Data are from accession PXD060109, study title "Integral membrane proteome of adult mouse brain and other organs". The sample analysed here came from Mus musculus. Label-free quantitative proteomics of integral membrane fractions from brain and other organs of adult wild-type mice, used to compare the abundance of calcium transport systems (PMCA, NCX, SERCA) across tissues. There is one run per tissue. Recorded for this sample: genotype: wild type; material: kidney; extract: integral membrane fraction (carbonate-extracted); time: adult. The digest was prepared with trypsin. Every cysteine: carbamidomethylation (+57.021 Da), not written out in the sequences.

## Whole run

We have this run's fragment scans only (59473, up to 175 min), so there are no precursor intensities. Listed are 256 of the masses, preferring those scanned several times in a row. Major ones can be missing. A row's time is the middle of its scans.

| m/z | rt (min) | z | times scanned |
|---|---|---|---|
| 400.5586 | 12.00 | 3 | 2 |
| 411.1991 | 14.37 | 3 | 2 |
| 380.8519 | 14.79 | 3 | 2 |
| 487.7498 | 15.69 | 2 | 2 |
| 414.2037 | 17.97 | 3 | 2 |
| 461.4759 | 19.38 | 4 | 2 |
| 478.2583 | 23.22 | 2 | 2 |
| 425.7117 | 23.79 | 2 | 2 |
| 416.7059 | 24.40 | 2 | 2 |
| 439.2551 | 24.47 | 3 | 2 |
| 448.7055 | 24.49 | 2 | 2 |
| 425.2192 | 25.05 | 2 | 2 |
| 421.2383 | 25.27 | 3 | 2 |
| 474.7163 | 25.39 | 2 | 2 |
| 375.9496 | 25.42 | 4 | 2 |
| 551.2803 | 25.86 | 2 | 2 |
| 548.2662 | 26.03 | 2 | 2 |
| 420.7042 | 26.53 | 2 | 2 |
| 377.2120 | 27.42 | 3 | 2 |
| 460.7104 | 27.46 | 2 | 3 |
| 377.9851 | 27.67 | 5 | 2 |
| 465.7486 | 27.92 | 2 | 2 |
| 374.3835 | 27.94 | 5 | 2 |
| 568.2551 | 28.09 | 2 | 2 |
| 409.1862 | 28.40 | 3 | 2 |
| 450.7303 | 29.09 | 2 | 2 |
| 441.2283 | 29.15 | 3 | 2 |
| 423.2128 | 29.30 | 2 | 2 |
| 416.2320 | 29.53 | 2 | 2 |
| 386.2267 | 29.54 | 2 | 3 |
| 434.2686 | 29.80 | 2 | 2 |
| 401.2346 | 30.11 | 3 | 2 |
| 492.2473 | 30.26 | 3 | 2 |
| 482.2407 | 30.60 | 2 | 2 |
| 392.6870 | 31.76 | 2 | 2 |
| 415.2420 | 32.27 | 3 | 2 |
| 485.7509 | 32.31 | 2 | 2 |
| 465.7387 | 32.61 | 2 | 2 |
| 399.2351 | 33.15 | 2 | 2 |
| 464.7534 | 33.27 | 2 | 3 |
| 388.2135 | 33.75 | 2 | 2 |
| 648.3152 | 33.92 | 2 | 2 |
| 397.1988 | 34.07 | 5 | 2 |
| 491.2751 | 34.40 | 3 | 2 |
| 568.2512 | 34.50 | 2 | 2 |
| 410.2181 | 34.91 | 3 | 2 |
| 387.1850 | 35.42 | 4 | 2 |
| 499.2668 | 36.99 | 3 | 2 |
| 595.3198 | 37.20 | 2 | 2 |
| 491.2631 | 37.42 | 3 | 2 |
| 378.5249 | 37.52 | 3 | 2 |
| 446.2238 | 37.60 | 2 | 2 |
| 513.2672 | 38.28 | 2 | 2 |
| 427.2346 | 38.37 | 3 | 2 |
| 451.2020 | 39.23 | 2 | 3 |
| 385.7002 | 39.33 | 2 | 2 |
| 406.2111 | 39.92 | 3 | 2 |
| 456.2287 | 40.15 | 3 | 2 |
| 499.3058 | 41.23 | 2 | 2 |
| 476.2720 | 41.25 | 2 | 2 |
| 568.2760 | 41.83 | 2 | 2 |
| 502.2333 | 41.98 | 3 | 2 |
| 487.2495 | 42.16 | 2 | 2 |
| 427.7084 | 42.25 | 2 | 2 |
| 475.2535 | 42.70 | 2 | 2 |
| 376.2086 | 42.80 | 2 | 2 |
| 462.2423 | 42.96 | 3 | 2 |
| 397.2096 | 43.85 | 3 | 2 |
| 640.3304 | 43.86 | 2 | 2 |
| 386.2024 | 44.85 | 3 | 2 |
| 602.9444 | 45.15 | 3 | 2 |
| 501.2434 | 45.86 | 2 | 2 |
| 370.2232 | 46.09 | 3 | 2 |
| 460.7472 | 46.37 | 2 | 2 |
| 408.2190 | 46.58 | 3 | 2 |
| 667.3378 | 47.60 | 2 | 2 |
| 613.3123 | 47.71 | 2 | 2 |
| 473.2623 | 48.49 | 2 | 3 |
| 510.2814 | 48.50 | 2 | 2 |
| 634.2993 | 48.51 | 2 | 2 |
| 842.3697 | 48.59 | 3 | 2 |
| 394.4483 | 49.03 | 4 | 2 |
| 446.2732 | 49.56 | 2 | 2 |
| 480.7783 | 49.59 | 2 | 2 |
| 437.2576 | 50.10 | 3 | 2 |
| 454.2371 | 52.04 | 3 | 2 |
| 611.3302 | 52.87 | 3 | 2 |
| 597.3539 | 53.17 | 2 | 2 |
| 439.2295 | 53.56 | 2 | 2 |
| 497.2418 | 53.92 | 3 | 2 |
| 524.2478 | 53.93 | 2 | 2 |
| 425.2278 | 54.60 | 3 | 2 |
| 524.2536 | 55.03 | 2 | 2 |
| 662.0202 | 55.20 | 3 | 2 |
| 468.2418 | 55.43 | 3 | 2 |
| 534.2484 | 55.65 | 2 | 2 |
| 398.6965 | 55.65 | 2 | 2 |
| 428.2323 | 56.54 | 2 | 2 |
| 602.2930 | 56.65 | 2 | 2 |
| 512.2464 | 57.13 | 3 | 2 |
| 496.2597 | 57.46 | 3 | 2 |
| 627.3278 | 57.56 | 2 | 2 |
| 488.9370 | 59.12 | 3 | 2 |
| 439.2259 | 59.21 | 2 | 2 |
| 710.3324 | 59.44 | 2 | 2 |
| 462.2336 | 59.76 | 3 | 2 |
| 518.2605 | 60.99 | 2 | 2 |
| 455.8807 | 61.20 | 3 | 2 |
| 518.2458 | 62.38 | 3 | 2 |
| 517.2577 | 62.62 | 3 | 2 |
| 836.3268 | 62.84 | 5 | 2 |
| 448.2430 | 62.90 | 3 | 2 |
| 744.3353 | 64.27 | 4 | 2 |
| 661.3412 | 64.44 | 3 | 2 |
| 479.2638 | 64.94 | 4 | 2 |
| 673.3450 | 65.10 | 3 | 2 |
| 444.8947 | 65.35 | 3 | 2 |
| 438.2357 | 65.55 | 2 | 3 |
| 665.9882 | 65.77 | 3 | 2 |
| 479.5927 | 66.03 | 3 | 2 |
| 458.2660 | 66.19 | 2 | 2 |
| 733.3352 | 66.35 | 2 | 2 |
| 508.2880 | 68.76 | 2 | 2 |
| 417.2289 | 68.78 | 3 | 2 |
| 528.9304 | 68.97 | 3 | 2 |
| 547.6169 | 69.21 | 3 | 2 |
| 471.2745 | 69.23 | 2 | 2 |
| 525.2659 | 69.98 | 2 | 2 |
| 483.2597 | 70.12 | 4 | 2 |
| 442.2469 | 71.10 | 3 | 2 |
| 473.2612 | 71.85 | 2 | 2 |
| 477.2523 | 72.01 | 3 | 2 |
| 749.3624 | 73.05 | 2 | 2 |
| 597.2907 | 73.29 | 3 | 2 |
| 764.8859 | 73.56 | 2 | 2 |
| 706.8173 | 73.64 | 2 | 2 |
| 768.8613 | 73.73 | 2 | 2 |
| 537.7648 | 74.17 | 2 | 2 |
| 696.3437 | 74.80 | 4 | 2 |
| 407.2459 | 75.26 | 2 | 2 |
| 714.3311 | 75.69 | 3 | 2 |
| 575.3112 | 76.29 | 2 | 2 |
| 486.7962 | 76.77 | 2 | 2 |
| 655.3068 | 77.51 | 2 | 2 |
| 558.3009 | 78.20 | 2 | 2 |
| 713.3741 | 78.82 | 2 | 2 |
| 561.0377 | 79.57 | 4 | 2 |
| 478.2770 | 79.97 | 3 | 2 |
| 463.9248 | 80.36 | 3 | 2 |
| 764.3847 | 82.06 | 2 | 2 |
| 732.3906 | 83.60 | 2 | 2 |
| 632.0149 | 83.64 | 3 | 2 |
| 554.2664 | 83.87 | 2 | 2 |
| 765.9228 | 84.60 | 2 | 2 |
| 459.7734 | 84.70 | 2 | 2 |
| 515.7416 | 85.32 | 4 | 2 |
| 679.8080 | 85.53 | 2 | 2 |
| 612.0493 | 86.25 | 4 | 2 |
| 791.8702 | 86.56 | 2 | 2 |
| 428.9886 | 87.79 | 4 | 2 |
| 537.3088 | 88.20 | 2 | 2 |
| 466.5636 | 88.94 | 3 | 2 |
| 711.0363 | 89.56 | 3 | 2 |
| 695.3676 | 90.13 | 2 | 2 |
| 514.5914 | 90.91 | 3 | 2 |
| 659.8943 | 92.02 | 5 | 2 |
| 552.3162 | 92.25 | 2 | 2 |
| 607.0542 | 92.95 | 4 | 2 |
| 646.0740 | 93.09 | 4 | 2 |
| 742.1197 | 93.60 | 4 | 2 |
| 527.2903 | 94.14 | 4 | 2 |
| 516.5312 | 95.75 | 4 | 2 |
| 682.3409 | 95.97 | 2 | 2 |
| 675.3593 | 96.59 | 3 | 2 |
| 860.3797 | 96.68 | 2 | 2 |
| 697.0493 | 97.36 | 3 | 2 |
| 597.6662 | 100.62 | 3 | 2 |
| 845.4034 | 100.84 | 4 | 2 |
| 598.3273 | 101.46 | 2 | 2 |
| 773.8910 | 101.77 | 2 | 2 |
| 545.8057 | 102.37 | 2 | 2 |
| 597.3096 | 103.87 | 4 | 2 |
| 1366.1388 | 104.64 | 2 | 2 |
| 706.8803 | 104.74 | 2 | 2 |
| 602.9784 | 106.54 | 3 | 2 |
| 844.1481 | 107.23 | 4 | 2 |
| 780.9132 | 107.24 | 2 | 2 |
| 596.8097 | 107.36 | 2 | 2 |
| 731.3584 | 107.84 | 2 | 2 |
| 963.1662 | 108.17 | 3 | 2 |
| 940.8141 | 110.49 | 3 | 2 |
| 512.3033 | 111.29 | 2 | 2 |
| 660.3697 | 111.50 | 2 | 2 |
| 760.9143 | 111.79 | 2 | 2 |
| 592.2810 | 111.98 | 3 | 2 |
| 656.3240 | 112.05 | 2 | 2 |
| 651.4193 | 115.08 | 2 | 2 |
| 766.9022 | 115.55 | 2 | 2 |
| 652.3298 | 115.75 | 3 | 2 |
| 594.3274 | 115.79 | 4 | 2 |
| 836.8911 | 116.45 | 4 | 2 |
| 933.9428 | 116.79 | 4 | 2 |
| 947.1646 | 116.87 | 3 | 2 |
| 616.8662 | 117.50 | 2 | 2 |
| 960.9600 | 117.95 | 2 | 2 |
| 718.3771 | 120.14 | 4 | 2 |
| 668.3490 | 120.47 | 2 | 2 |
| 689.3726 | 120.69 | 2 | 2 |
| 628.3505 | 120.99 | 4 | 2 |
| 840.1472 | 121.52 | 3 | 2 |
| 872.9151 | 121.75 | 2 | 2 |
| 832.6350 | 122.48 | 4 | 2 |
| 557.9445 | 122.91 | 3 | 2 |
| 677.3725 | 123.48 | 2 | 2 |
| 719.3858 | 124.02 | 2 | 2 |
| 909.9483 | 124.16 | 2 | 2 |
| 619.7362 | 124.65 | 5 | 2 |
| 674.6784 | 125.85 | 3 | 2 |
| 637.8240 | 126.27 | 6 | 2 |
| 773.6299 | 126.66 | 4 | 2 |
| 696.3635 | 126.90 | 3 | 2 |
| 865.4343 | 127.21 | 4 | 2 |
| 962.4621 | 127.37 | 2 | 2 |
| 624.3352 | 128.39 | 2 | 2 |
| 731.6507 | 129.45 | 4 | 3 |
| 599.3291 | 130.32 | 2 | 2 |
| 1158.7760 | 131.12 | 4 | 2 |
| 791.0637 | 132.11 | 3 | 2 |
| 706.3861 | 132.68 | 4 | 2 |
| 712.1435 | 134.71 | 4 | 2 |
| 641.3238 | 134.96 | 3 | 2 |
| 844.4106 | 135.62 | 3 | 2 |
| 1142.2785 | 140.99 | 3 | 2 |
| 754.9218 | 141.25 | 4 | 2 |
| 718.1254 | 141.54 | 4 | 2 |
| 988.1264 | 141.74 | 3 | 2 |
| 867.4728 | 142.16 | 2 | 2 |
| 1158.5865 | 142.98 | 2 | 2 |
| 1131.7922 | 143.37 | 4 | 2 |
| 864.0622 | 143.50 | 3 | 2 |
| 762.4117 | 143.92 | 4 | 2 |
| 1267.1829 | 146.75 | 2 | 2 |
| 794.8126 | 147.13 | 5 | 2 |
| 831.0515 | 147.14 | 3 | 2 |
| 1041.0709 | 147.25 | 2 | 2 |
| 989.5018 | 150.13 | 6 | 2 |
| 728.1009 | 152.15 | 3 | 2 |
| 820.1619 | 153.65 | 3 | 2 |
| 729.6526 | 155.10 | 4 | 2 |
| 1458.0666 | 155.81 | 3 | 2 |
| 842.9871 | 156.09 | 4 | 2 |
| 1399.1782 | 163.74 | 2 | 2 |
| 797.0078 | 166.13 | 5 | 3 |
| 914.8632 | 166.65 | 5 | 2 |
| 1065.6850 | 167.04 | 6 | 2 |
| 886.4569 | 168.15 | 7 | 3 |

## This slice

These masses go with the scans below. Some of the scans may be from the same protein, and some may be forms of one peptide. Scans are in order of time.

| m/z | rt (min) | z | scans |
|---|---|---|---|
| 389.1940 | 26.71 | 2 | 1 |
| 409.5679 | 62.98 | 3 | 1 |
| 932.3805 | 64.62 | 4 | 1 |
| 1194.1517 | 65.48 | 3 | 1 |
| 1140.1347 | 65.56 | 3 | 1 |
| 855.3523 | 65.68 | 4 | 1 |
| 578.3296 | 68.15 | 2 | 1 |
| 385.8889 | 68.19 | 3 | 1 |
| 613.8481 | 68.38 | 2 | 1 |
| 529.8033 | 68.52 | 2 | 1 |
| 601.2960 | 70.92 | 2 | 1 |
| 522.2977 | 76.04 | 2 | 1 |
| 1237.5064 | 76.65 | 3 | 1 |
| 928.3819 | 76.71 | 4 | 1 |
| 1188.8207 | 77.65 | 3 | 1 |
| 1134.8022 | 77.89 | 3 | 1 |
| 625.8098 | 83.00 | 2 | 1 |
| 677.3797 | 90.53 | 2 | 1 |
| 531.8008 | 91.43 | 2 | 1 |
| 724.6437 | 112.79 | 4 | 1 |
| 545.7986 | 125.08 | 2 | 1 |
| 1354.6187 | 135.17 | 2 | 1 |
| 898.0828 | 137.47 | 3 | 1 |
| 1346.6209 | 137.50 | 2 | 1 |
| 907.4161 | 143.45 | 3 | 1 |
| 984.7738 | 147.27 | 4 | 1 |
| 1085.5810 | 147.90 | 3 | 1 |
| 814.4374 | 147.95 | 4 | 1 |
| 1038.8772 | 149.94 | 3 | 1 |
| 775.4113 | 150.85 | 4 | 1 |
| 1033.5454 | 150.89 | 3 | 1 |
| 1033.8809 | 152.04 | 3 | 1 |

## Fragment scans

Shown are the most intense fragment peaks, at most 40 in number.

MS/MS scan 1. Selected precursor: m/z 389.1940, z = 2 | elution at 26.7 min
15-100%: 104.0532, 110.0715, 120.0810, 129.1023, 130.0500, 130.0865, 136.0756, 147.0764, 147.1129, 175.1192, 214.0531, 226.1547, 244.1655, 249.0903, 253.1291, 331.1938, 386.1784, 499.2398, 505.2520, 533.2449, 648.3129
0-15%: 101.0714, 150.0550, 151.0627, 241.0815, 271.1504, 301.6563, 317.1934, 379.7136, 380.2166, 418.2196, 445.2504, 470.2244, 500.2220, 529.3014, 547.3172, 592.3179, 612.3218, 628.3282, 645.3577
Assigned peaks: 147.1129: y1 +K; 244.1655: y2 +P; 529.3014: y5 +LGD; 249.0903: b2 +TM[+15.9949]; 129.1023: y1-18; 130.0865: y1-17; 226.1547: y2-18; 470.2244: b5-64; 104.0532: Imm-M
Proposed peptide: TM[+15.9949]LGDPK
Probability: 0.90
Protein: Glutathione hydrolase 1 proenzyme (Ggt1, Q60928)

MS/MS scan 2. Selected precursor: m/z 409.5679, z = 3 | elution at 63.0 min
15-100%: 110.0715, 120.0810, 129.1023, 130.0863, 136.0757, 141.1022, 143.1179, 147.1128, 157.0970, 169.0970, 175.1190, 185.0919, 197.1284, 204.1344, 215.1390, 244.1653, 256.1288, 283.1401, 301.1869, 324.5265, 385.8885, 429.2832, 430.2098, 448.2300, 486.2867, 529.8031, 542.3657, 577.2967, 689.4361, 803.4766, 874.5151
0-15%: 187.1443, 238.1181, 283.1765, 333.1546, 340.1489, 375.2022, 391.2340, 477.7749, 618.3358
Assigned peaks: 147.1128: y1 +K; 204.1344: y2 +G; 301.1869: y3 +P; 429.2832: y4 +K; 542.3657: y5 +I; 689.4361: y6 +F; 803.4766: y7 +N; 874.5151: y8 +A; 486.2867: y9(2+) +P; 324.5265: y9(3+); 529.8031: y10(2+) +S; 385.8885: y11(3+) +P; 169.0970: b2 +AP; 256.1288: b3 +S; 129.1023: y1-18; 130.0863: y1-17; 283.1765: y3-18; 477.7749: y9-17(2+); 238.1181: b3-18; 141.1022: a2; 157.0970: int. PS-28; 185.0919: int. PS; 283.1401: int. PAN; 333.1546: int. ANF; 375.2022: int. NFI; 430.2098: int. PANF; 120.0810: Imm-F
Proposed peptide: APSPANFIKPGK
Probability: 0.99
Protein: Glutathione hydrolase 1 proenzyme (Ggt1, Q60928)

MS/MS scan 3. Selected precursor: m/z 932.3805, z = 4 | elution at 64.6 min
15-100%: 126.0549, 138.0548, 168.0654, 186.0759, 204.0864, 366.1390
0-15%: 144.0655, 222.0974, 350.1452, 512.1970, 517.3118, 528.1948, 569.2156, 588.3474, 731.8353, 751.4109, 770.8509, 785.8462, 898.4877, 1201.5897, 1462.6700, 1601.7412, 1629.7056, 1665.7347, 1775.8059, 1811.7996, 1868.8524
Assigned peaks: 517.3118: y4; 588.3474: y5 +A; 751.4109: y6 +Y; 898.4877: y7 +F; 1201.5897: y10 +SSE; 138.0548: HexNAc fragment; 144.0655: HexNAc fragment; 168.0654: HexNAc-2H2O; 186.0759: HexNAc-H2O; 204.0864: HexNAc; 366.1390: HexHexNAc; 512.1970: HexHexNAcFuc; 528.1948: Hex2HexNAc; 731.8353: Y0(2+); 1462.6700: Y0; 1665.7347: Y1; 1811.7996: Y1+Fuc; 1868.8524: Y2
Proposed peptide: NM[+15.9949]SSEFYATQLR, glycosylated (about 2264 Da of glycan, composition uncertain)
Probability: 0.90
Protein: Glutathione hydrolase 1 proenzyme (Ggt1, Q60928)

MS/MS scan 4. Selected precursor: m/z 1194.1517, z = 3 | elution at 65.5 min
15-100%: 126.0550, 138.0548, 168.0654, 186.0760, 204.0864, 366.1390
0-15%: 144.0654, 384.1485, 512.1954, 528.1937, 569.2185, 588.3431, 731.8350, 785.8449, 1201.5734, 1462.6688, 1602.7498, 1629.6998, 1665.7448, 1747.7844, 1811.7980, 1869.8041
Assigned peaks: -
Proposed peptide: no reliable match

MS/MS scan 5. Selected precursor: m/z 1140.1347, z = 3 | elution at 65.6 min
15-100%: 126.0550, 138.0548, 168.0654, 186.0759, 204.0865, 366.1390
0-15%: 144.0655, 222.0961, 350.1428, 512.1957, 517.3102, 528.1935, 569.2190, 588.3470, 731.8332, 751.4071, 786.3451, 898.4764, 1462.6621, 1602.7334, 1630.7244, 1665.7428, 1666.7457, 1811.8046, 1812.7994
Assigned peaks: 517.3102: y4; 588.3470: y5 +A; 751.4071: y6 +Y; 898.4764: y7 +F; 138.0548: HexNAc fragment; 144.0655: HexNAc fragment; 168.0654: HexNAc-2H2O; 186.0759: HexNAc-H2O; 204.0865: HexNAc; 366.1390: HexHexNAc; 512.1957: HexHexNAcFuc; 528.1935: Hex2HexNAc; 731.8332: Y0(2+); 1462.6621: Y0; 1665.7428: Y1; 1811.8046: Y1+Fuc; 1666.7457: Y1 13C; 1812.7994: Y1+Fuc 13C
Proposed peptide: NM[+15.9949]SSEFYATQLR carrying about 1956 Da of N-glycan of unsettled composition
Probability: 0.90
Protein: Glutathione hydrolase 1 proenzyme (Ggt1, Q60928)

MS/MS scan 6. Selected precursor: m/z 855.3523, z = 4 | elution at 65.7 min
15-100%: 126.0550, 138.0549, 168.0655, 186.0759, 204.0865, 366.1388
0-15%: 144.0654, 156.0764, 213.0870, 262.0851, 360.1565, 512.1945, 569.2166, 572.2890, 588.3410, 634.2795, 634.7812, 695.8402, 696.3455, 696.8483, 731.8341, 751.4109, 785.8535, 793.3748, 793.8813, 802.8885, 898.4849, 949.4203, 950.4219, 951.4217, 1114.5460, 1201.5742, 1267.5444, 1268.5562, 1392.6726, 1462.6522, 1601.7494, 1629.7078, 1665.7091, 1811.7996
Assigned peaks: 588.3410: y5; 751.4109: y6 +Y; 898.4849: y7 +F; 1114.5460: y9 +SE; 1201.5742: y10 +S; 262.0851: b2 +NM[+15.9949]; 138.0549: HexNAc fragment; 144.0654: HexNAc fragment; 168.0655: HexNAc-2H2O; 186.0759: HexNAc-H2O; 204.0865: HexNAc; 366.1388: HexHexNAc; 512.1945: HexHexNAcFuc; 731.8341: Y0(2+); 1462.6522: Y0; 1811.7996: Y1+Fuc
Proposed peptide: NM[+15.9949]SSEFYATQLR plus an N-glycan near 1956 Da; its composition is open
Probability: 0.90
Protein: Glutathione hydrolase 1 proenzyme (Ggt1, Q60928)

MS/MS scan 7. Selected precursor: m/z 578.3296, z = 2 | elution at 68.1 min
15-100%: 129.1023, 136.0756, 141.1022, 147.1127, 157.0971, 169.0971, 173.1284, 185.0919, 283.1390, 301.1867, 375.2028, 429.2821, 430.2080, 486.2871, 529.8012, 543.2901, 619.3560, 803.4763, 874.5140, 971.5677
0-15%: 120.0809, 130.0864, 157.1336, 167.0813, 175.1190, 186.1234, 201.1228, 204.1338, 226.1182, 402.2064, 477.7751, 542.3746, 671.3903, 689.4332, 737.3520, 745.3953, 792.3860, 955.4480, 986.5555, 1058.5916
Compared with scan 2, this peptide measures about 71.04 Da lighter. Shared peaks include that scan's y2, y3, y4, y6, y7, y8, y9(2+) and y10(2+). Moved by the same mass: that scan's b3 to 185.0919 (b2 here).
Assigned peaks: 147.1127: y1 +K; 204.1338: y2 +G; 301.1867: y3 +P; 429.2821: y4 +K; 689.4332: y6 +FI; 803.4763: y7 +N; 874.5140: y8 +A; 971.5677: y9 +P; 486.2871: y9(2+); 1058.5916: y10 +S; 529.8012: y10(2+); 185.0919: b2 +PS; 129.1023: y1-18; 130.0864: y1-17; 186.1234: y2-18; 477.7751: y9-17(2+); 167.0813: b2-18; 157.0971: a2; 141.1022: int. PA-28; 169.0971: int. PA; 283.1390: int. PAN; 375.2028: int. NFI; 430.2080: int. PANF; 543.2901: int. PANFI; 671.3903: int. PANFIK; 120.0809: Imm-F
Proposed peptide: PSPANFIKPGK
Probability: 0.99
Protein: Glutathione hydrolase 1 proenzyme (Ggt1, Q60928)

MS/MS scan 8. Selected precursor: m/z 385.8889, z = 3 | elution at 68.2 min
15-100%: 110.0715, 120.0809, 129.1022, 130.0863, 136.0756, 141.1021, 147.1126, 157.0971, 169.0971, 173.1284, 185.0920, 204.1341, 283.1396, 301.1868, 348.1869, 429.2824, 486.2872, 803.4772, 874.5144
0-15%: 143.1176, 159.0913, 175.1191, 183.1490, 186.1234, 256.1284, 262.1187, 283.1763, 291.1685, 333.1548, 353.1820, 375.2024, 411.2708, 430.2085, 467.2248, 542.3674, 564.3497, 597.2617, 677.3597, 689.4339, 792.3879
The same neutral mass as scan 7, at another charge and at about the same time. The peaks in common include that scan's y1, y2, y3, y4, y6, y7, y8 and y9(2+).
Assigned peaks: 147.1126: y1 +K; 204.1341: y2 +G; 301.1868: y3 +P; 429.2824: y4 +K; 542.3674: y5 +I; 689.4339: y6 +F; 803.4772: y7 +N; 874.5144: y8 +A; 486.2872: y9(2+) +P; 185.0920: b2 +PS; 353.1820: b4 +PA; 467.2248: b5 +N; 129.1022: y1-18; 130.0863: y1-17; 186.1234: y2-18; 283.1763: y3-18; 411.2708: y4-18; 597.2617: b6-17; 157.0971: a2; 141.1021: int. PA-28; 169.0971: int. PA; 256.1284: int. SPA; 262.1187: int. NF; 283.1396: int. PAN; 333.1548: int. ANF; 375.2024: int. NFI; 430.2085: int. PANF; 120.0809: Imm-F
Proposed peptide: PSPANFIKPGK
Probability: 0.99
Protein: Glutathione hydrolase 1 proenzyme (Ggt1, Q60928)

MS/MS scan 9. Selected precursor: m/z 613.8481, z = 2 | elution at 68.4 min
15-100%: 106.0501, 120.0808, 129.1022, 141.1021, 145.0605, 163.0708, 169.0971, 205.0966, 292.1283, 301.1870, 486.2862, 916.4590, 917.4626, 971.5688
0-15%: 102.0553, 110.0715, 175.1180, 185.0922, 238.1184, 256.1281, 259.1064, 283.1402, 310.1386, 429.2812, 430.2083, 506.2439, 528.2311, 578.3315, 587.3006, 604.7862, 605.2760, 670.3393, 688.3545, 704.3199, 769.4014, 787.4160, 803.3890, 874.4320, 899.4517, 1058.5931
Same neutral mass as scan 2, at another charge, but 5 min later. Recurring here: scan 2's b2, b3, y3, y4 and y9(2+).
Assigned peaks: 301.1870: y3 +PGK; 429.2812: y4 +K; 971.5688: y9; 486.2862: y9(2+); 1058.5931: y10 +S; 578.3315: y11(2+) +P; 169.0971: b2 +AP; 256.1281: b3 +S; 129.1022: y1-18; 238.1184: b3-18; 141.1021: a2; 185.0922: int. PS; 283.1402: int. PAN; 430.2083: int. PANF; 120.0808: Imm-F
Proposed peptide: APSPANFIKPGK
Probability: 0.90
Protein: Glutathione hydrolase 1 proenzyme (Ggt1, Q60928)

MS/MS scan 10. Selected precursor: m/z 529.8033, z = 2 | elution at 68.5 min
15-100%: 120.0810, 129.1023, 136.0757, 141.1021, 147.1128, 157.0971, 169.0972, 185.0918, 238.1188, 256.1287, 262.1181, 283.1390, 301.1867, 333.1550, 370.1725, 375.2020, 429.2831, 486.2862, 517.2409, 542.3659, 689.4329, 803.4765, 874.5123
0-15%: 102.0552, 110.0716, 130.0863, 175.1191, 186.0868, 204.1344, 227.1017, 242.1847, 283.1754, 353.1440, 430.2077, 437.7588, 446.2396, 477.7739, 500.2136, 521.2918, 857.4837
Compared with scan 7, this peptide measures about 97.05 Da lighter. The peaks in common include that scan's y1, y2, y3, y4, y6, y7, y8 and y9(2+).
Assigned peaks: 147.1128: y1 +K; 204.1344: y2 +G; 301.1867: y3 +P; 429.2831: y4 +K; 542.3659: y5 +I; 689.4329: y6 +F; 803.4765: y7 +N; 874.5123: y8 +A; 437.7588: y8(2+); 486.2862: y9(2+) +P; 185.0918: b2 +SP; 256.1287: b3 +A; 370.1725: b4 +N; 517.2409: b5 +F; 129.1023: y1-18; 130.0863: y1-17; 283.1754: y3-18; 857.4837: y8-17; 477.7739: y9-17(2+); 238.1188: b3-18; 353.1440: b4-17; 500.2136: b5-17; 157.0971: a2; 521.2918: p-17(2+); 141.1021: int. PA-28; 169.0972: int. PA; 186.0868: int. AN; 242.1847: int. IK; 262.1181: int. NF; 283.1390: int. PAN; 333.1550: int. ANF; 375.2020: int. NFI; 430.2077: int. PANF; 446.2396: int. ANFI; 120.0810: Imm-F
Proposed peptide: SPANFIKPGK
Probability: 0.99
Protein: Glutathione hydrolase 1 proenzyme (Ggt1, Q60928)

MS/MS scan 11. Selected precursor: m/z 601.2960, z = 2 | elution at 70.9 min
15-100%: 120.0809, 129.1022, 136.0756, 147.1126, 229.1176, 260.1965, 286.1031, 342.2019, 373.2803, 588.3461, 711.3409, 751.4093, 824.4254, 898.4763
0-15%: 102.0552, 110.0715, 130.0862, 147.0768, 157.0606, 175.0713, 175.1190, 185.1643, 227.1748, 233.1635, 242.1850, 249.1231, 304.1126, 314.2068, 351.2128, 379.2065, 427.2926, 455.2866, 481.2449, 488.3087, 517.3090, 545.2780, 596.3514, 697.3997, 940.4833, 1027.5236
Assigned peaks: 175.1190: y1 +R; 517.3090: y4 +TQL; 588.3461: y5 +A; 751.4093: y6 +Y; 898.4763: y7 +F; 1027.5236: y8 +E; 175.0713: b2 +SS; 304.1126: b3 +E; 157.0606: b2-18; 286.1031: b3-18; 147.0768: a2; 102.0552: Imm-E; 120.0809: Imm-F; 136.0756: Imm-Y
Proposed peptide: SSEFYATQLR
Probability: 0.99
Protein: Glutathione hydrolase 1 proenzyme (Ggt1, Q60928)

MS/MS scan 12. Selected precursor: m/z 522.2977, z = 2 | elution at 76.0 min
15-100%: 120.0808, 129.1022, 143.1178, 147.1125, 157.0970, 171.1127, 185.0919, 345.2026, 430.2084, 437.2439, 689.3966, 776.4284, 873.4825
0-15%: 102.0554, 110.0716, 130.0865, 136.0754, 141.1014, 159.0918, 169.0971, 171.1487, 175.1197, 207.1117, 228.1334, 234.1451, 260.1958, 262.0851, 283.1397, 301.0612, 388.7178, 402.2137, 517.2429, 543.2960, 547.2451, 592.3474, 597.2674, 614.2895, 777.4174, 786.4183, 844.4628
Assigned peaks: 147.1125: y1 +K; 260.1958: y2 +I; 592.3474: y5 +ANF; 689.3966: y6 +P; 345.2026: y6(2+); 776.4284: y7 +S; 388.7178: y7(2+); 873.4825: y8 +P; 437.2439: y8(2+); 171.1127: b2 +VA; 129.1022: y1-18; 130.0865: y1-17; 143.1178: a2; 141.1014: int. AP-28; 157.0970: int. PS-28; 169.0971: int. AP; 185.0919: int. PS; 283.1397: int. PAN; 430.2084: int. PANF; 614.2895: int. PSPANF; 120.0808: Imm-F
Proposed peptide: VAPSPANFIK
Probability: 0.99
Protein: Glutathione hydrolase 1 proenzyme (Ggt1, Q60928)

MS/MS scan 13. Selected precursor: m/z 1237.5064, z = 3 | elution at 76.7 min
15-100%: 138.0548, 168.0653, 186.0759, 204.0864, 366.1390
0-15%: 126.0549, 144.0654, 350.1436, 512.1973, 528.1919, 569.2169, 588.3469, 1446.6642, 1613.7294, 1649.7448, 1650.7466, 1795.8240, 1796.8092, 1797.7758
Assigned peaks: -
Proposed peptide: unassigned

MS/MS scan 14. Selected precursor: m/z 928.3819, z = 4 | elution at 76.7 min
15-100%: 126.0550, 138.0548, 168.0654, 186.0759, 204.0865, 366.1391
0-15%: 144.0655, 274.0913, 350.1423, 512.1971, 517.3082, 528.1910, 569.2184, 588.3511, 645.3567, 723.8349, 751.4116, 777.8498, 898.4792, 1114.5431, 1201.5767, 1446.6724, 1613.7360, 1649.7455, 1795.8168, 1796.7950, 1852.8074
Assigned peaks: 517.3082: y4; 588.3511: y5 +A; 751.4116: y6 +Y; 898.4792: y7 +F; 1114.5431: y9 +SE; 1201.5767: y10 +S; 138.0548: HexNAc fragment; 144.0655: HexNAc fragment; 168.0654: HexNAc-2H2O; 186.0759: HexNAc-H2O; 204.0865: HexNAc; 366.1391: HexHexNAc; 512.1971: HexHexNAcFuc; 528.1910: Hex2HexNAc; 723.8349: Y0(2+); 1446.6724: Y0; 1649.7455: Y1; 1795.8168: Y1+Fuc; 1852.8074: Y2
Proposed peptide: NMSSEFYATQLR carrying about 2264 Da of N-glycan of unsettled composition
Probability: 0.90
Protein: Glutathione hydrolase 1 proenzyme (Ggt1, Q60928)

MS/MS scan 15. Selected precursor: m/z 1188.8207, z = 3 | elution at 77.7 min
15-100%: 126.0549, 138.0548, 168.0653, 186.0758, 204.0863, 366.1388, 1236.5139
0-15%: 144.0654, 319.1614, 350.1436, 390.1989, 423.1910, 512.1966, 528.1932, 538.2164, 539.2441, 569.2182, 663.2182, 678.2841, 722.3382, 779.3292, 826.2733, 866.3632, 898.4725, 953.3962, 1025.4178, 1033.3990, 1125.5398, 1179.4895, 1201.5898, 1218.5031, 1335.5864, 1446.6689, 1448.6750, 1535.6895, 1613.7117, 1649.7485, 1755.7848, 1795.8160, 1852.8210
Assigned peaks: -
Proposed peptide: no reliable match

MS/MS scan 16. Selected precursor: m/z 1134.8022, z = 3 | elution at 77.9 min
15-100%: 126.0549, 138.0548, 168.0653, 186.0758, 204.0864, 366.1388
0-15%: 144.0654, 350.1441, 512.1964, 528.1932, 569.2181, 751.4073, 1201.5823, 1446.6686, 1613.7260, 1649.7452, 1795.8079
Assigned peaks: -
Proposed peptide: unidentified

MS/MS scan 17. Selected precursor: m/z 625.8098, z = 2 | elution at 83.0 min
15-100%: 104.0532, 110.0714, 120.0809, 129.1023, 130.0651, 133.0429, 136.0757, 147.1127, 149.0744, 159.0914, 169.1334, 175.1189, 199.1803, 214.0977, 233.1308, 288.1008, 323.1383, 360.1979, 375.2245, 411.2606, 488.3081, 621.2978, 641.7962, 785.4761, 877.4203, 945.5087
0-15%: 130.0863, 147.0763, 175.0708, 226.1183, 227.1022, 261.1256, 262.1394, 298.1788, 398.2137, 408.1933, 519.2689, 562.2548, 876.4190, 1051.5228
Assigned peaks: 147.1127: y1 +K; 262.1394: y2 +D; 375.2245: y3 +L; 488.3081: y4 +I; 785.4761: y7 +PSI; 945.5087: y8 +C; 175.0708: b2 +SS; 129.1023: y1-18; 130.0863: y1-17; 288.1008: b3-18; 147.0763: a2; 411.2606: int. PSII; 104.0532: Imm-M; 133.0429: Imm-C(cam)
Proposed peptide: SSMCPSIILDK
Probability: 0.99
Protein: Glutathione hydrolase 1 proenzyme (Ggt1, Q60928)

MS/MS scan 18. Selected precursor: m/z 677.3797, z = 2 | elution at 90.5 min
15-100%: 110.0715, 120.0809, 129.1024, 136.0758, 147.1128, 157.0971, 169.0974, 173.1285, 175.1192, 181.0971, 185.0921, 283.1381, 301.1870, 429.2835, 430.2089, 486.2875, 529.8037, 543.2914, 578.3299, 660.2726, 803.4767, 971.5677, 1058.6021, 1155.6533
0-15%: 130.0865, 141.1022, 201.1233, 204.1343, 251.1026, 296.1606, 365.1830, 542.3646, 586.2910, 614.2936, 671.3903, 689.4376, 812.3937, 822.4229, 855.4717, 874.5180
Relative to scan 2, this peptide measures about 127.06 Da heavier. The peaks in common include that scan's y3, y4, y5, y6, y7, y8, y9(2+) and y10(2+). Moved by the same mass: that scan's b2 to 296.1606 (b3 here).
Assigned peaks: 147.1128: y1 +K; 204.1343: y2 +G; 301.1870: y3 +P; 429.2835: y4 +K; 542.3646: y5 +I; 689.4376: y6 +F; 803.4767: y7 +N; 874.5180: y8 +A; 971.5677: y9 +P; 486.2875: y9(2+); 1058.6021: y10 +S; 529.8037: y10(2+); 1155.6533: y11 +P; 578.3299: y11(2+); 296.1606: b3 +[+27.9949]-VAP; 812.3937: b8; 129.1024: y1-18; 130.0865: y1-17; 181.0971: b2-18; 365.1830: b4-18; 141.1022: int. AP-28; 157.0971: int. PS-28; 169.0974: int. AP; 185.0921: int. PS; 283.1381: int. PAN; 430.2089: int. PANF; 543.2914: int. PANFI; 614.2936: int. PSPANF; 671.3903: int. PANFIK; 120.0809: Imm-F
Proposed peptide: [+27.9949]-VAPSPANFIKPGK
Probability: 0.90
Protein: Glutathione hydrolase 1 proenzyme (Ggt1, Q60928)

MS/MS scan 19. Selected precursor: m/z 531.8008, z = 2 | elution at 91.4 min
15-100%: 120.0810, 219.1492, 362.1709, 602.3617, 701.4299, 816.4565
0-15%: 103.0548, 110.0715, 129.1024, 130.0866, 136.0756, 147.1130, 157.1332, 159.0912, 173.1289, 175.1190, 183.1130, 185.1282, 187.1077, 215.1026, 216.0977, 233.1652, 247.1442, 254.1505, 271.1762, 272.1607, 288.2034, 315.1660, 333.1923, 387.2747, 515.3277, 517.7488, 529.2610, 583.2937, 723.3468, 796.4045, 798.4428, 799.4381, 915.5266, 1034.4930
Assigned peaks: 175.1190: y1 +R; 288.2034: y2 +I; 387.2747: y3 +V; 515.3277: y4 +Q; 602.3617: y5 +S; 701.4299: y6 +V; 816.4565: y7 +D; 915.5266: y8 +V; 247.1442: b2 +FV; 362.1709: b3 +D; 271.1762: y2-17; 798.4428: y7-18; 799.4381: y7-17; 219.1492: a2; 187.1077: int. VS; 215.1026: int. VD; 216.0977: int. SQ; 315.1660: int. VSQ; 120.0810: Imm-F
Proposed peptide: FVDVSQVIR
Probability: 0.99
Protein: Glutathione hydrolase 1 proenzyme (Ggt1, Q60928)

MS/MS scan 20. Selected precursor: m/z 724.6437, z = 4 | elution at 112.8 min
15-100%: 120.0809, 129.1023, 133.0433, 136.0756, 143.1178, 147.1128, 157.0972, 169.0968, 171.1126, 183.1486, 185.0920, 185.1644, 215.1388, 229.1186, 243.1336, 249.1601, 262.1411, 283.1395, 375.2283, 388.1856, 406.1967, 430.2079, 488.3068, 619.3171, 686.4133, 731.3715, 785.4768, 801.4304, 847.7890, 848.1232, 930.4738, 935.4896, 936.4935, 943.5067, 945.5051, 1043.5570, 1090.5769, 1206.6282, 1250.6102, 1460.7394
Against scan 17, this peptide measures about 1644.94 Da heavier. Recurring here: scan 17's y1, y2, y4, y7 and y8.
Assigned peaks: 147.1128: y1 +K; 262.1411: y2 +D; 488.3068: y4 +IL; 785.4768: y7 +PSI; 945.5051: y8 +C; 1250.6102: y11 +SSM; 1460.7394: y13 +PL; 847.7890: y23(3+); 171.1126: b2 +VA; 129.1023: y1-18; 619.3171: b7-18; 143.1178: a2; 283.1395: int. PAN; 430.2079: int. PANF; 120.0809: Imm-F; 133.0433: Imm-C(cam); 848.1232: y23(3+) 13C
Proposed peptide: VAPSPANFIKPGKQPLSSMCPSIILDK
Probability: 0.90
Protein: Glutathione hydrolase 1 proenzyme (Ggt1, Q60928)

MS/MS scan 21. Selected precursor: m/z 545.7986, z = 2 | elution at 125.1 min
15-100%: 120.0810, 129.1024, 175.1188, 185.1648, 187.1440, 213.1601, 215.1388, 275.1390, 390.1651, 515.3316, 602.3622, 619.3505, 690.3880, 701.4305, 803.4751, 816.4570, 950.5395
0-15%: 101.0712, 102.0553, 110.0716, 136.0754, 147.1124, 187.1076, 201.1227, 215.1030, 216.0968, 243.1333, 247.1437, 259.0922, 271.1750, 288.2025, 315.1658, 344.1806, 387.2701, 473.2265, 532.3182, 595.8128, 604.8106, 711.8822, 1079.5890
Relative to scan 19, this peptide measures about 28.00 Da heavier. Shared peaks include scan 19's y1, y2, y3, y4, y5, y6 and y7. Shifted by that mass: that scan's b2 to 275.1390, b3 to 390.1651.
Assigned peaks: 175.1188: y1 +R; 288.2025: y2 +I; 387.2701: y3 +V; 515.3316: y4 +Q; 602.3622: y5 +S; 701.4305: y6 +V; 816.4570: y7 +D; 275.1390: b2 +[+27.9949]-FV; 390.1651: b3 +D; 271.1750: y2-17; 247.1437: a2; 185.1648: int. VI-28; 187.1076: int. VS; 213.1601: int. VI; 215.1030: int. VD; 216.0968: int. SQ; 315.1658: int. VSQ; 101.0712: Imm-Q; 120.0810: Imm-F
Proposed peptide: [+27.9949]-FVDVSQVIR
Probability: 0.80
Runners-up: another sequence or form (0.20)
Protein: Glutathione hydrolase 1 proenzyme (Ggt1, Q60928), if the peptide is right

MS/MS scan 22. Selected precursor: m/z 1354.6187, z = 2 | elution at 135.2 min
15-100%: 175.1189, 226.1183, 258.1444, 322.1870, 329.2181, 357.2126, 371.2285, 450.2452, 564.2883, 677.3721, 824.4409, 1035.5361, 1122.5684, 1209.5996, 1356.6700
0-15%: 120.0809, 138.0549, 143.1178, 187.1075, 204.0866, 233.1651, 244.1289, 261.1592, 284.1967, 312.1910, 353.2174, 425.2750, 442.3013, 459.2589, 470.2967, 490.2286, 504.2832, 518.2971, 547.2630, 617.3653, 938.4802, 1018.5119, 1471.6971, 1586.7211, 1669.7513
Assigned peaks: 175.1189: y1 +R; 322.1870: y2 +F; 450.2452: y3 +Q; 564.2883: y4 +N; 677.3721: y5 +I; 824.4409: y6 +F; 938.4802: y7 +N; 1035.5361: y8 +P; 1122.5684: y9 +S; 1209.5996: y10 +S; 1356.6700: y11 +F; 1471.6971: y12 +D; 1586.7211: y13 +D; 187.1075: b2 +VS; 244.1289: b3 +G; 357.2126: b4 +I; 470.2967: b5 +L; 617.3653: b6 +F; 547.2630: y4-17; 1018.5119: y8-17; 1669.7513: y14-64; 226.1183: b3-18; 329.2181: a4; 442.3013: a5; 233.1651: int. LF-28; 258.1444: int. SGI; 261.1592: int. LF; 284.1967: int. GIL; 371.2285: int. SGIL; 490.2286: int. LFND; 120.0809: Imm-F
Proposed peptide: VSGILFNDEM[+15.9949]DDFSSPNFINQFR
Probability: 0.99
Protein: Glutathione hydrolase 1 proenzyme (Ggt1, Q60928)

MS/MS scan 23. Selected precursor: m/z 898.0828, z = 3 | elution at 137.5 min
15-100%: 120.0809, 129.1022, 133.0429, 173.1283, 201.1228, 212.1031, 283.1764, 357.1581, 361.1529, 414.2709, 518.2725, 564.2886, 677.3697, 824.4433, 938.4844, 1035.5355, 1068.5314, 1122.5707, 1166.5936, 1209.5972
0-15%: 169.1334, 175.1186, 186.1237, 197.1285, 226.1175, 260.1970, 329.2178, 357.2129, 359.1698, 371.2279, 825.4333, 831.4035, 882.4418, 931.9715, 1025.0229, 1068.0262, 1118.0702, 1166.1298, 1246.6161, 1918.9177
Against scan 22, the neutral mass is about 16.00 Da lighter. The peaks in common include scan 22's y1, y4, y5, y6, y7, y8, y9 and y10.
Assigned peaks: 175.1186: y1 +R; 564.2886: y4 +NQF; 677.3697: y5 +I; 824.4433: y6 +F; 938.4844: y7 +N; 1035.5355: y8 +P; 518.2725: y8(2+); 1122.5707: y9 +S; 1209.5972: y10 +S; 357.2129: b4; 226.1175: b3-18; 329.2178: a4; 359.1698: int. PNF; 371.2279: int. SGIL; 120.0809: Imm-F
Proposed peptide: VSGILFNDEMDDFSSPNFINQFR
Probability: 0.90
Protein: Glutathione hydrolase 1 proenzyme (Ggt1, Q60928)

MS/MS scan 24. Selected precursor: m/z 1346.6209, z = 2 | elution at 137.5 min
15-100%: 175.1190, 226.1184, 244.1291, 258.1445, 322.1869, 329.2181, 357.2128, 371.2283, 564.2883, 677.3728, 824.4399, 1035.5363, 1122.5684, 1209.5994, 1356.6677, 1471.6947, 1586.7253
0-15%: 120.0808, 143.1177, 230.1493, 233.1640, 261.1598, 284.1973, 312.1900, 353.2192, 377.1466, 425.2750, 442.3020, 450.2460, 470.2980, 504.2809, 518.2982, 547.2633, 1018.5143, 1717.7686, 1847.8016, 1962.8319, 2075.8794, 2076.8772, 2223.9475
Same neutral mass as scan 23, in a different charge state and at about the same time. The peaks in common include that scan's b4, y1, y4, y5, y6, y8, y9 and y10.
Assigned peaks: 175.1190: y1 +R; 322.1869: y2 +F; 450.2460: y3 +Q; 564.2883: y4 +N; 677.3728: y5 +I; 824.4399: y6 +F; 1035.5363: y8 +PN; 1122.5684: y9 +S; 1209.5994: y10 +S; 1356.6677: y11 +F; 1471.6947: y12 +D; 1586.7253: y13 +D; 1717.7686: y14 +M; 2075.8794: y17 +NDE; 244.1291: b3 +VSG; 357.2128: b4 +I; 470.2980: b5 +L; 547.2633: y4-17; 1018.5143: y8-17; 226.1184: b3-18; 329.2181: a4; 442.3020: a5; 233.1640: int. LF-28; 258.1445: int. SGI; 261.1598: int. LF; 284.1973: int. GIL; 371.2283: int. SGIL; 377.1466: int. FND; 120.0808: Imm-F; 2076.8772: y17 13C
Proposed peptide: VSGILFNDEMDDFSSPNFINQFR
Probability: 0.99
Protein: Glutathione hydrolase 1 proenzyme (Ggt1, Q60928)

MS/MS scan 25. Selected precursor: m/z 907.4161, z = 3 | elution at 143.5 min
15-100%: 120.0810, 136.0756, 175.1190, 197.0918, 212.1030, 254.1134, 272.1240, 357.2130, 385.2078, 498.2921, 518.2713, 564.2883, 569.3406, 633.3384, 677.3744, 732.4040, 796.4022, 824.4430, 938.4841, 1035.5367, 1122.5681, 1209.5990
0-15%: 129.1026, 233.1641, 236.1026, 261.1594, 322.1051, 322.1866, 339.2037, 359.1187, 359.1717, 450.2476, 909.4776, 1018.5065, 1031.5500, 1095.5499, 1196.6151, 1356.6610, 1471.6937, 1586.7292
Relative to scan 24, the neutral mass is about 28.00 Da heavier. Shared peaks include scan 24's y5, y6, y8, y9, y10, y11, y12 and y13. Shifted by that mass: that scan's b3 to 272.1240, b4 to 385.2078, b5 to 498.2921.
Assigned peaks: 175.1190: y1 +R; 322.1866: y2 +F; 450.2476: y3 +Q; 564.2883: y4 +N; 677.3744: y5 +I; 824.4430: y6 +F; 938.4841: y7 +N; 1035.5367: y8 +P; 518.2713: y8(2+); 1122.5681: y9 +S; 1209.5990: y10 +S; 1356.6610: y11 +F; 1471.6937: y12 +D; 1586.7292: y13 +D; 272.1240: b3 +[+27.9949]-VSG; 385.2078: b4 +I; 498.2921: b5 +L; 1018.5065: y8-17; 197.0918: b2-18; 254.1134: b3-18; 357.2130: a4; 212.1030: int. PN; 233.1641: int. LF-28; 261.1594: int. LF; 359.1187: int. NDE; 359.1717: int. PNF; 120.0810: Imm-F
Proposed peptide: [+27.9949]-VSGILFNDEMDDFSSPNFINQFR
Probability: 0.90
Protein: Glutathione hydrolase 1 proenzyme (Ggt1, Q60928)

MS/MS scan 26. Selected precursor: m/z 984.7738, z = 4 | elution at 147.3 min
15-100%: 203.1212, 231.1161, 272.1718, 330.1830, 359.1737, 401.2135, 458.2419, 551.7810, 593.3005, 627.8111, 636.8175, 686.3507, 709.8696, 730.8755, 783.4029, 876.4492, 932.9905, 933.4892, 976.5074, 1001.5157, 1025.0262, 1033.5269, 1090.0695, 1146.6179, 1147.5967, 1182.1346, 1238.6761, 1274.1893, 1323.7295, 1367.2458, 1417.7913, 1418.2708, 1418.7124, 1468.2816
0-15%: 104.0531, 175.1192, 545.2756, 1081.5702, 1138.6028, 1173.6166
Assigned peaks: 175.1192: y1 +R; 272.1718: y2 +P; 401.2135: y3 +E; 1418.7124: y12; 709.8696: y12(2+); 783.4029: y13(2+) +F; 876.4492: y14(2+) +W; 932.9905: y15(2+) +L; 976.5074: y16(2+) +S; 1033.5269: y17(2+) +N; 1090.0695: y18(2+) +I; 1146.6179: y19(2+) +I; 1182.1346: y20(2+) +A; 1238.6761: y21(2+) +L; 1274.1893: y22(2+) +A; 1323.7295: y23(2+) +V; 1367.2458: y24(2+) +S; 1417.7913: y25(2+) +T; 1468.2816: y26(2+) +T; 231.1161: b2 +MV; 330.1830: b3 +V; 458.2419: b5 +GA; 545.2756: b6 +S; 1001.5157: b11; 1025.0262: y17-17(2+); 1081.5702: y18-17(2+); 1173.6166: y20-17(2+); 203.1212: a2; 104.0531: Imm-M; 933.4892: y15(2+) 13C
Proposed peptide: MVVGASGGTQITTSVALAIINSLWFGYDVKRAVEEPR
Probability: 0.99
Protein: Glutathione hydrolase 1 proenzyme (Ggt1, Q60928)

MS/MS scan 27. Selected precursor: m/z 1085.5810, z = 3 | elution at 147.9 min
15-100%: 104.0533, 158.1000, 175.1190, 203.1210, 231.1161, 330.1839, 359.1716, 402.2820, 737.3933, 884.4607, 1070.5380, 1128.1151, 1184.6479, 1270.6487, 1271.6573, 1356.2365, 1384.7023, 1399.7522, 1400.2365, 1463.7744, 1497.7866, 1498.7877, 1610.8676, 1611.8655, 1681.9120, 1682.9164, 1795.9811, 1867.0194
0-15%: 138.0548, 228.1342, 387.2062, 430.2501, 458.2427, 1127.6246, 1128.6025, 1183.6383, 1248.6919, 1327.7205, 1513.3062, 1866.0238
Compared with scan 26, this peptide measures about 681.34 Da lighter. Shared peaks include that scan's b2, b3, b5 and y1. Moved by the same mass, divided by the ion's charge: scan 26's y26(2+) to 1127.6246 (y20(2+) here).
Assigned peaks: 175.1190: y1 +R; 402.2820: y3 +VK; 737.3933: y6 +GYD; 884.4607: y7 +F; 1070.5380: y8 +W; 1270.6487: y10 +SL; 1384.7023: y11 +N; 1497.7866: y12 +I; 1610.8676: y13 +I; 1681.9120: y14 +A; 1866.0238: y16 +AL; 1127.6246: y20(2+); 231.1161: b2 +MV; 330.1839: b3 +V; 387.2062: b4 +G; 458.2427: b5 +A; 203.1210: a2; 430.2501: a5; 228.1342: int. IN; 104.0533: Imm-M; 1271.6573: y10 13C; 1498.7877: y12 13C; 1611.8655: y13 13C; 1682.9164: y14 13C; 1867.0194: y16 13C
Proposed peptide: MVVGASGGTQITTSVALAIINSLWFGYDVKR
Probability: 0.99
Protein: Glutathione hydrolase 1 proenzyme (Ggt1, Q60928)

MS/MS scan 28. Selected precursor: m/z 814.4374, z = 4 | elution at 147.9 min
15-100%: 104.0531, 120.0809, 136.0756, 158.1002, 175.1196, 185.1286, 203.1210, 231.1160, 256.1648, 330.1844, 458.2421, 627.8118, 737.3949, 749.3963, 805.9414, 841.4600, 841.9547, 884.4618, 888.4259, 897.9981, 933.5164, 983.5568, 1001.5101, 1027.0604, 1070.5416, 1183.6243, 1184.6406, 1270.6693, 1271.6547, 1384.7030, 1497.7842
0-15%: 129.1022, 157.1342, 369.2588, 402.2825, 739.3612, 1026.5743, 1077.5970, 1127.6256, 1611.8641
The same neutral mass as scan 27, at another charge and at about the same time. Shared peaks include scan 27's y3, y6, y7, y8, y10, y11, y12 and y20(2+).
Assigned peaks: 175.1196: y1 +R; 402.2825: y3 +VK; 737.3949: y6 +GYD; 884.4618: y7 +F; 1070.5416: y8 +W; 1183.6243: y9 +L; 1270.6693: y10 +S; 1384.7030: y11 +N; 1497.7842: y12 +I; 749.3963: y12(2+); 805.9414: y13(2+) +I; 841.4600: y14(2+) +A; 897.9981: y15(2+) +L; 933.5164: y16(2+) +A; 1026.5743: y18(2+) +SV; 1127.6256: y20(2+) +TT; 231.1160: b2 +MV; 330.1844: b3 +V; 458.2421: b5 +GA; 888.4259: b10; 1001.5101: b11 +I; 203.1210: a2; 157.1342: int. AL-28; 185.1286: int. AL; 256.1648: int. VVG; 104.0531: Imm-M; 120.0809: Imm-F; 136.0756: Imm-Y; 841.9547: y14(2+) 13C
Proposed peptide: MVVGASGGTQITTSVALAIINSLWFGYDVKR
Probability: 0.99
Protein: Glutathione hydrolase 1 proenzyme (Ggt1, Q60928)

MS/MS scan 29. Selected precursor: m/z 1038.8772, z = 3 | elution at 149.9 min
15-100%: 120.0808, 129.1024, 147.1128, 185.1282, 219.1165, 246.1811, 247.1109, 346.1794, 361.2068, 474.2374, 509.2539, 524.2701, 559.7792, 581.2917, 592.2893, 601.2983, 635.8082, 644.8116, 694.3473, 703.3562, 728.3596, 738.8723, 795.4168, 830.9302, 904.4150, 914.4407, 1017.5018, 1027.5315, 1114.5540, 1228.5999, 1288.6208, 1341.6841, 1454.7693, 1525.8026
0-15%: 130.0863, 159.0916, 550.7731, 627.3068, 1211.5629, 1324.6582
Assigned peaks: 147.1128: y1 +K; 246.1811: y2 +V; 361.2068: y3 +D; 524.2701: y4 +Y; 581.2917: y5 +G; 728.3596: y6 +F; 914.4407: y7 +W; 1027.5315: y8 +L; 1114.5540: y9 +S; 1228.5999: y10 +N; 1341.6841: y11 +I; 1454.7693: y12 +I; 1525.8026: y13 +A; 247.1109: b2 +M[+15.9949]V; 346.1794: b3 +V; 474.2374: b5 +GA; 904.4150: b10; 1017.5018: b11 +I; 129.1024: y1-18; 130.0863: y1-17; 1211.5629: y10-17; 1324.6582: y11-17; 1288.6208: b14-18; 219.1165: a2; 185.1282: int. AL; 120.0808: Imm-F; 159.0916: Imm-W
Proposed peptide: M[+15.9949]VVGASGGTQITTSVALAIINSLWFGYDVK
Probability: 0.99
Protein: Glutathione hydrolase 1 proenzyme (Ggt1, Q60928)

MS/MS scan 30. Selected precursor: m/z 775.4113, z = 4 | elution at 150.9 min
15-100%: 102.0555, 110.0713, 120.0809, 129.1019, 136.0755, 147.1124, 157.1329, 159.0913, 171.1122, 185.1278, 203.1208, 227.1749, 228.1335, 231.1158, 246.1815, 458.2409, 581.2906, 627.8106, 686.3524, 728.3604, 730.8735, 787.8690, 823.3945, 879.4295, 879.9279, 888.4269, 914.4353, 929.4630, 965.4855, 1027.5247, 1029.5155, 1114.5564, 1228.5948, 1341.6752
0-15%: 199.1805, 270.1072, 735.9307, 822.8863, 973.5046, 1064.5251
Relative to scan 29, the neutral mass is about 15.99 Da lighter. The peaks in common include scan 29's y2, y5, y6, y7, y8, y9, y10 and y11. Moved by the same mass: scan 29's b2 to 231.1158, b5 to 458.2409, b10 to 888.4269.
Assigned peaks: 147.1124: y1 +K; 246.1815: y2 +V; 581.2906: y5 +GYD; 728.3604: y6 +F; 914.4353: y7 +W; 1027.5247: y8 +L; 1114.5564: y9 +S; 1228.5948: y10 +N; 1341.6752: y11 +I; 231.1158: b2 +MV; 458.2409: b5 +VGA; 888.4269: b10; 129.1019: y1-18; 203.1208: a2; 157.1329: int. AL-28; 171.1122: int. VA; 185.1278: int. AL; 199.1805: int. II-28; 227.1749: int. II; 228.1335: int. IN; 120.0809: Imm-F; 136.0755: Imm-Y; 159.0913: Imm-W
Proposed peptide: MVVGASGGTQITTSVALAIINSLWFGYDVK
Probability: 0.90
Protein: Glutathione hydrolase 1 proenzyme (Ggt1, Q60928)

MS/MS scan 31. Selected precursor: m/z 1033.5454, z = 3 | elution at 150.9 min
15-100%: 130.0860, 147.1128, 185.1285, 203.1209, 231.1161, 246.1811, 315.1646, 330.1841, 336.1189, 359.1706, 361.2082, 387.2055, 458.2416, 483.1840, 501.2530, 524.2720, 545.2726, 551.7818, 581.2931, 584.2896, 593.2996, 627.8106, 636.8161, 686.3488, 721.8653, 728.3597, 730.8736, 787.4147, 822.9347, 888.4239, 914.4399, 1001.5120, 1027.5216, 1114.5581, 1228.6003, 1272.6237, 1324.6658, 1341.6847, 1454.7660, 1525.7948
The same neutral mass as scan 30, at another charge and at about the same time. Recurring here: scan 30's y2, y5, y6, y7, y8, y9, y10 and y11.
Assigned peaks: 147.1128: y1 +K; 246.1811: y2 +V; 361.2082: y3 +D; 524.2720: y4 +Y; 581.2931: y5 +G; 728.3597: y6 +F; 914.4399: y7 +W; 1027.5216: y8 +L; 1114.5581: y9 +S; 1228.6003: y10 +N; 1341.6847: y11 +I; 1454.7660: y12 +I; 1525.7948: y13 +A; 231.1161: b2 +MV; 330.1841: b3 +V; 387.2055: b4 +G; 458.2416: b5 +A; 545.2726: b6 +S; 888.4239: b10; 1001.5120: b11 +I; 130.0860: y1-17; 1324.6658: y11-17; 584.2896: b7-18; 1272.6237: b14-18; 203.1209: a2; 185.1285: int. AL; 315.1646: int. INS; 336.1189: int. GYD; 483.1840: int. FGYD
Proposed peptide: MVVGASGGTQITTSVALAIINSLWFGYDVK
Probability: 0.99
Protein: Glutathione hydrolase 1 proenzyme (Ggt1, Q60928)

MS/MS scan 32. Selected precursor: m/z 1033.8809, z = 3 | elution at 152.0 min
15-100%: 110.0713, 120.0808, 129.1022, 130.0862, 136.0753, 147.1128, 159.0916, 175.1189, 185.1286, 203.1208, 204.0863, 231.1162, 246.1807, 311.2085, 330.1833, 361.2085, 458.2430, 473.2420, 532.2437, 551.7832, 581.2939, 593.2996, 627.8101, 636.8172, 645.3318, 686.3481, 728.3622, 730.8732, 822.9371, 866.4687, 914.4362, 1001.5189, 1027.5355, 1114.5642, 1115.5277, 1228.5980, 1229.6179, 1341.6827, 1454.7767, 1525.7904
Assigned peaks: 147.1128: y1 +K; 246.1807: y2 +V; 361.2085: y3 +D; 581.2939: y5 +GY; 728.3622: y6 +F; 914.4362: y7 +W; 1027.5355: y8 +L; 1114.5642: y9 +S; 1228.5980: y10 +N; 1341.6827: y11 +I; 1454.7767: y12 +I; 1525.7904: y13 +A; 231.1162: b2 +MV; 330.1833: b3 +V; 458.2430: b5 +GA; 1001.5189: b11; 129.1022: y1-18; 130.0862: y1-17; 203.1208: a2; 185.1286: int. AL; 120.0808: Imm-F; 136.0753: Imm-Y; 159.0916: Imm-W
Proposed peptide: MVVGASGGTQITTSVALAIINSLWFGYDVK selected as M+1
Probability: 0.99
Protein: Glutathione hydrolase 1 proenzyme (Ggt1, Q60928)

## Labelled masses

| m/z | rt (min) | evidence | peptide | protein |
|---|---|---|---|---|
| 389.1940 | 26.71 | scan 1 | TM[+15.9949]LGDPK | Ggt1 |
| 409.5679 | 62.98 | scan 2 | APSPANFIKPGK | Ggt1 |
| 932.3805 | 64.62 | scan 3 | NM[+15.9949]SSEFYATQLR plus an N-glycan near 2264 Da; its composition is open | Ggt1 |
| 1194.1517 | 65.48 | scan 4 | unknown | - |
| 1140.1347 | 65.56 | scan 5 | NM[+15.9949]SSEFYATQLR with an N-glycan of about 1956 Da, composition not settled | Ggt1 |
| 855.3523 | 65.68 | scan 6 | NM[+15.9949]SSEFYATQLR carrying about 1956 Da of N-glycan of unsettled composition | Ggt1 |
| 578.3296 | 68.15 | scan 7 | PSPANFIKPGK | Ggt1 |
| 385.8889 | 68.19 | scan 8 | PSPANFIKPGK | Ggt1 |
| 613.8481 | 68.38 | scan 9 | APSPANFIKPGK | Ggt1 |
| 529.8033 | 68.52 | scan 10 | SPANFIKPGK | Ggt1 |
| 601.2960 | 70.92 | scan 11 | SSEFYATQLR | Ggt1 |
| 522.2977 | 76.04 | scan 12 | VAPSPANFIK | Ggt1 |
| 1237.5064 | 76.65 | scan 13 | unknown | - |
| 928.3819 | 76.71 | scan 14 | NMSSEFYATQLR plus an N-glycan near 2264 Da; its composition is open | Ggt1 |
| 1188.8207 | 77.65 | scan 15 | unknown | - |
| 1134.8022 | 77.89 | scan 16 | unknown | - |
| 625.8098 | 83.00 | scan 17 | SSMCPSIILDK | Ggt1 |
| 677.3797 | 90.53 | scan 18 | [+27.9949]-VAPSPANFIKPGK | Ggt1 |
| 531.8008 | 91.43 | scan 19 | FVDVSQVIR | Ggt1 |
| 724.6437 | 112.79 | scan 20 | VAPSPANFIKPGKQPLSSMCPSIILDK | Ggt1 |
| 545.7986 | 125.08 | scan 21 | [+27.9949]-FVDVSQVIR (uncertain) | Ggt1, if the peptide is right |
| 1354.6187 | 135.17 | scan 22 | VSGILFNDEM[+15.9949]DDFSSPNFINQFR | Ggt1 |
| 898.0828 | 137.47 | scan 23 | VSGILFNDEMDDFSSPNFINQFR | Ggt1 |
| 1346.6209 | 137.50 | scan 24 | VSGILFNDEMDDFSSPNFINQFR | Ggt1 |
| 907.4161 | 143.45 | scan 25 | [+27.9949]-VSGILFNDEMDDFSSPNFINQFR | Ggt1 |
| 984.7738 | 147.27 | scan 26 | MVVGASGGTQITTSVALAIINSLWFGYDVKRAVEEPR | Ggt1 |
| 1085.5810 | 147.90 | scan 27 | MVVGASGGTQITTSVALAIINSLWFGYDVKR | Ggt1 |
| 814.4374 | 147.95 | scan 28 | MVVGASGGTQITTSVALAIINSLWFGYDVKR | Ggt1 |
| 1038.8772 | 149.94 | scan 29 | M[+15.9949]VVGASGGTQITTSVALAIINSLWFGYDVK | Ggt1 |
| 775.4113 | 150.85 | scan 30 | MVVGASGGTQITTSVALAIINSLWFGYDVK | Ggt1 |
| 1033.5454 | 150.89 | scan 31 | MVVGASGGTQITTSVALAIINSLWFGYDVK | Ggt1 |
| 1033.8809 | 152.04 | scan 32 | MVVGASGGTQITTSVALAIINSLWFGYDVK selected as M+1 | Ggt1 |

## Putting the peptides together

- Scans 1, 2, 3, 5, 6, 7, 8, 9, 10, 11, 12, 14, 17, 18, 19, 20, 22, 23, 24, 25, 26, 27, 28, 29, 30, 31 and 32: 15 peptides of Glutathione hydrolase 1 proenzyme (Ggt1, Q60928). These scans cover residues 327-354, 411-460 and 466-502 of its 568 residues. Scan 21 may belong here too.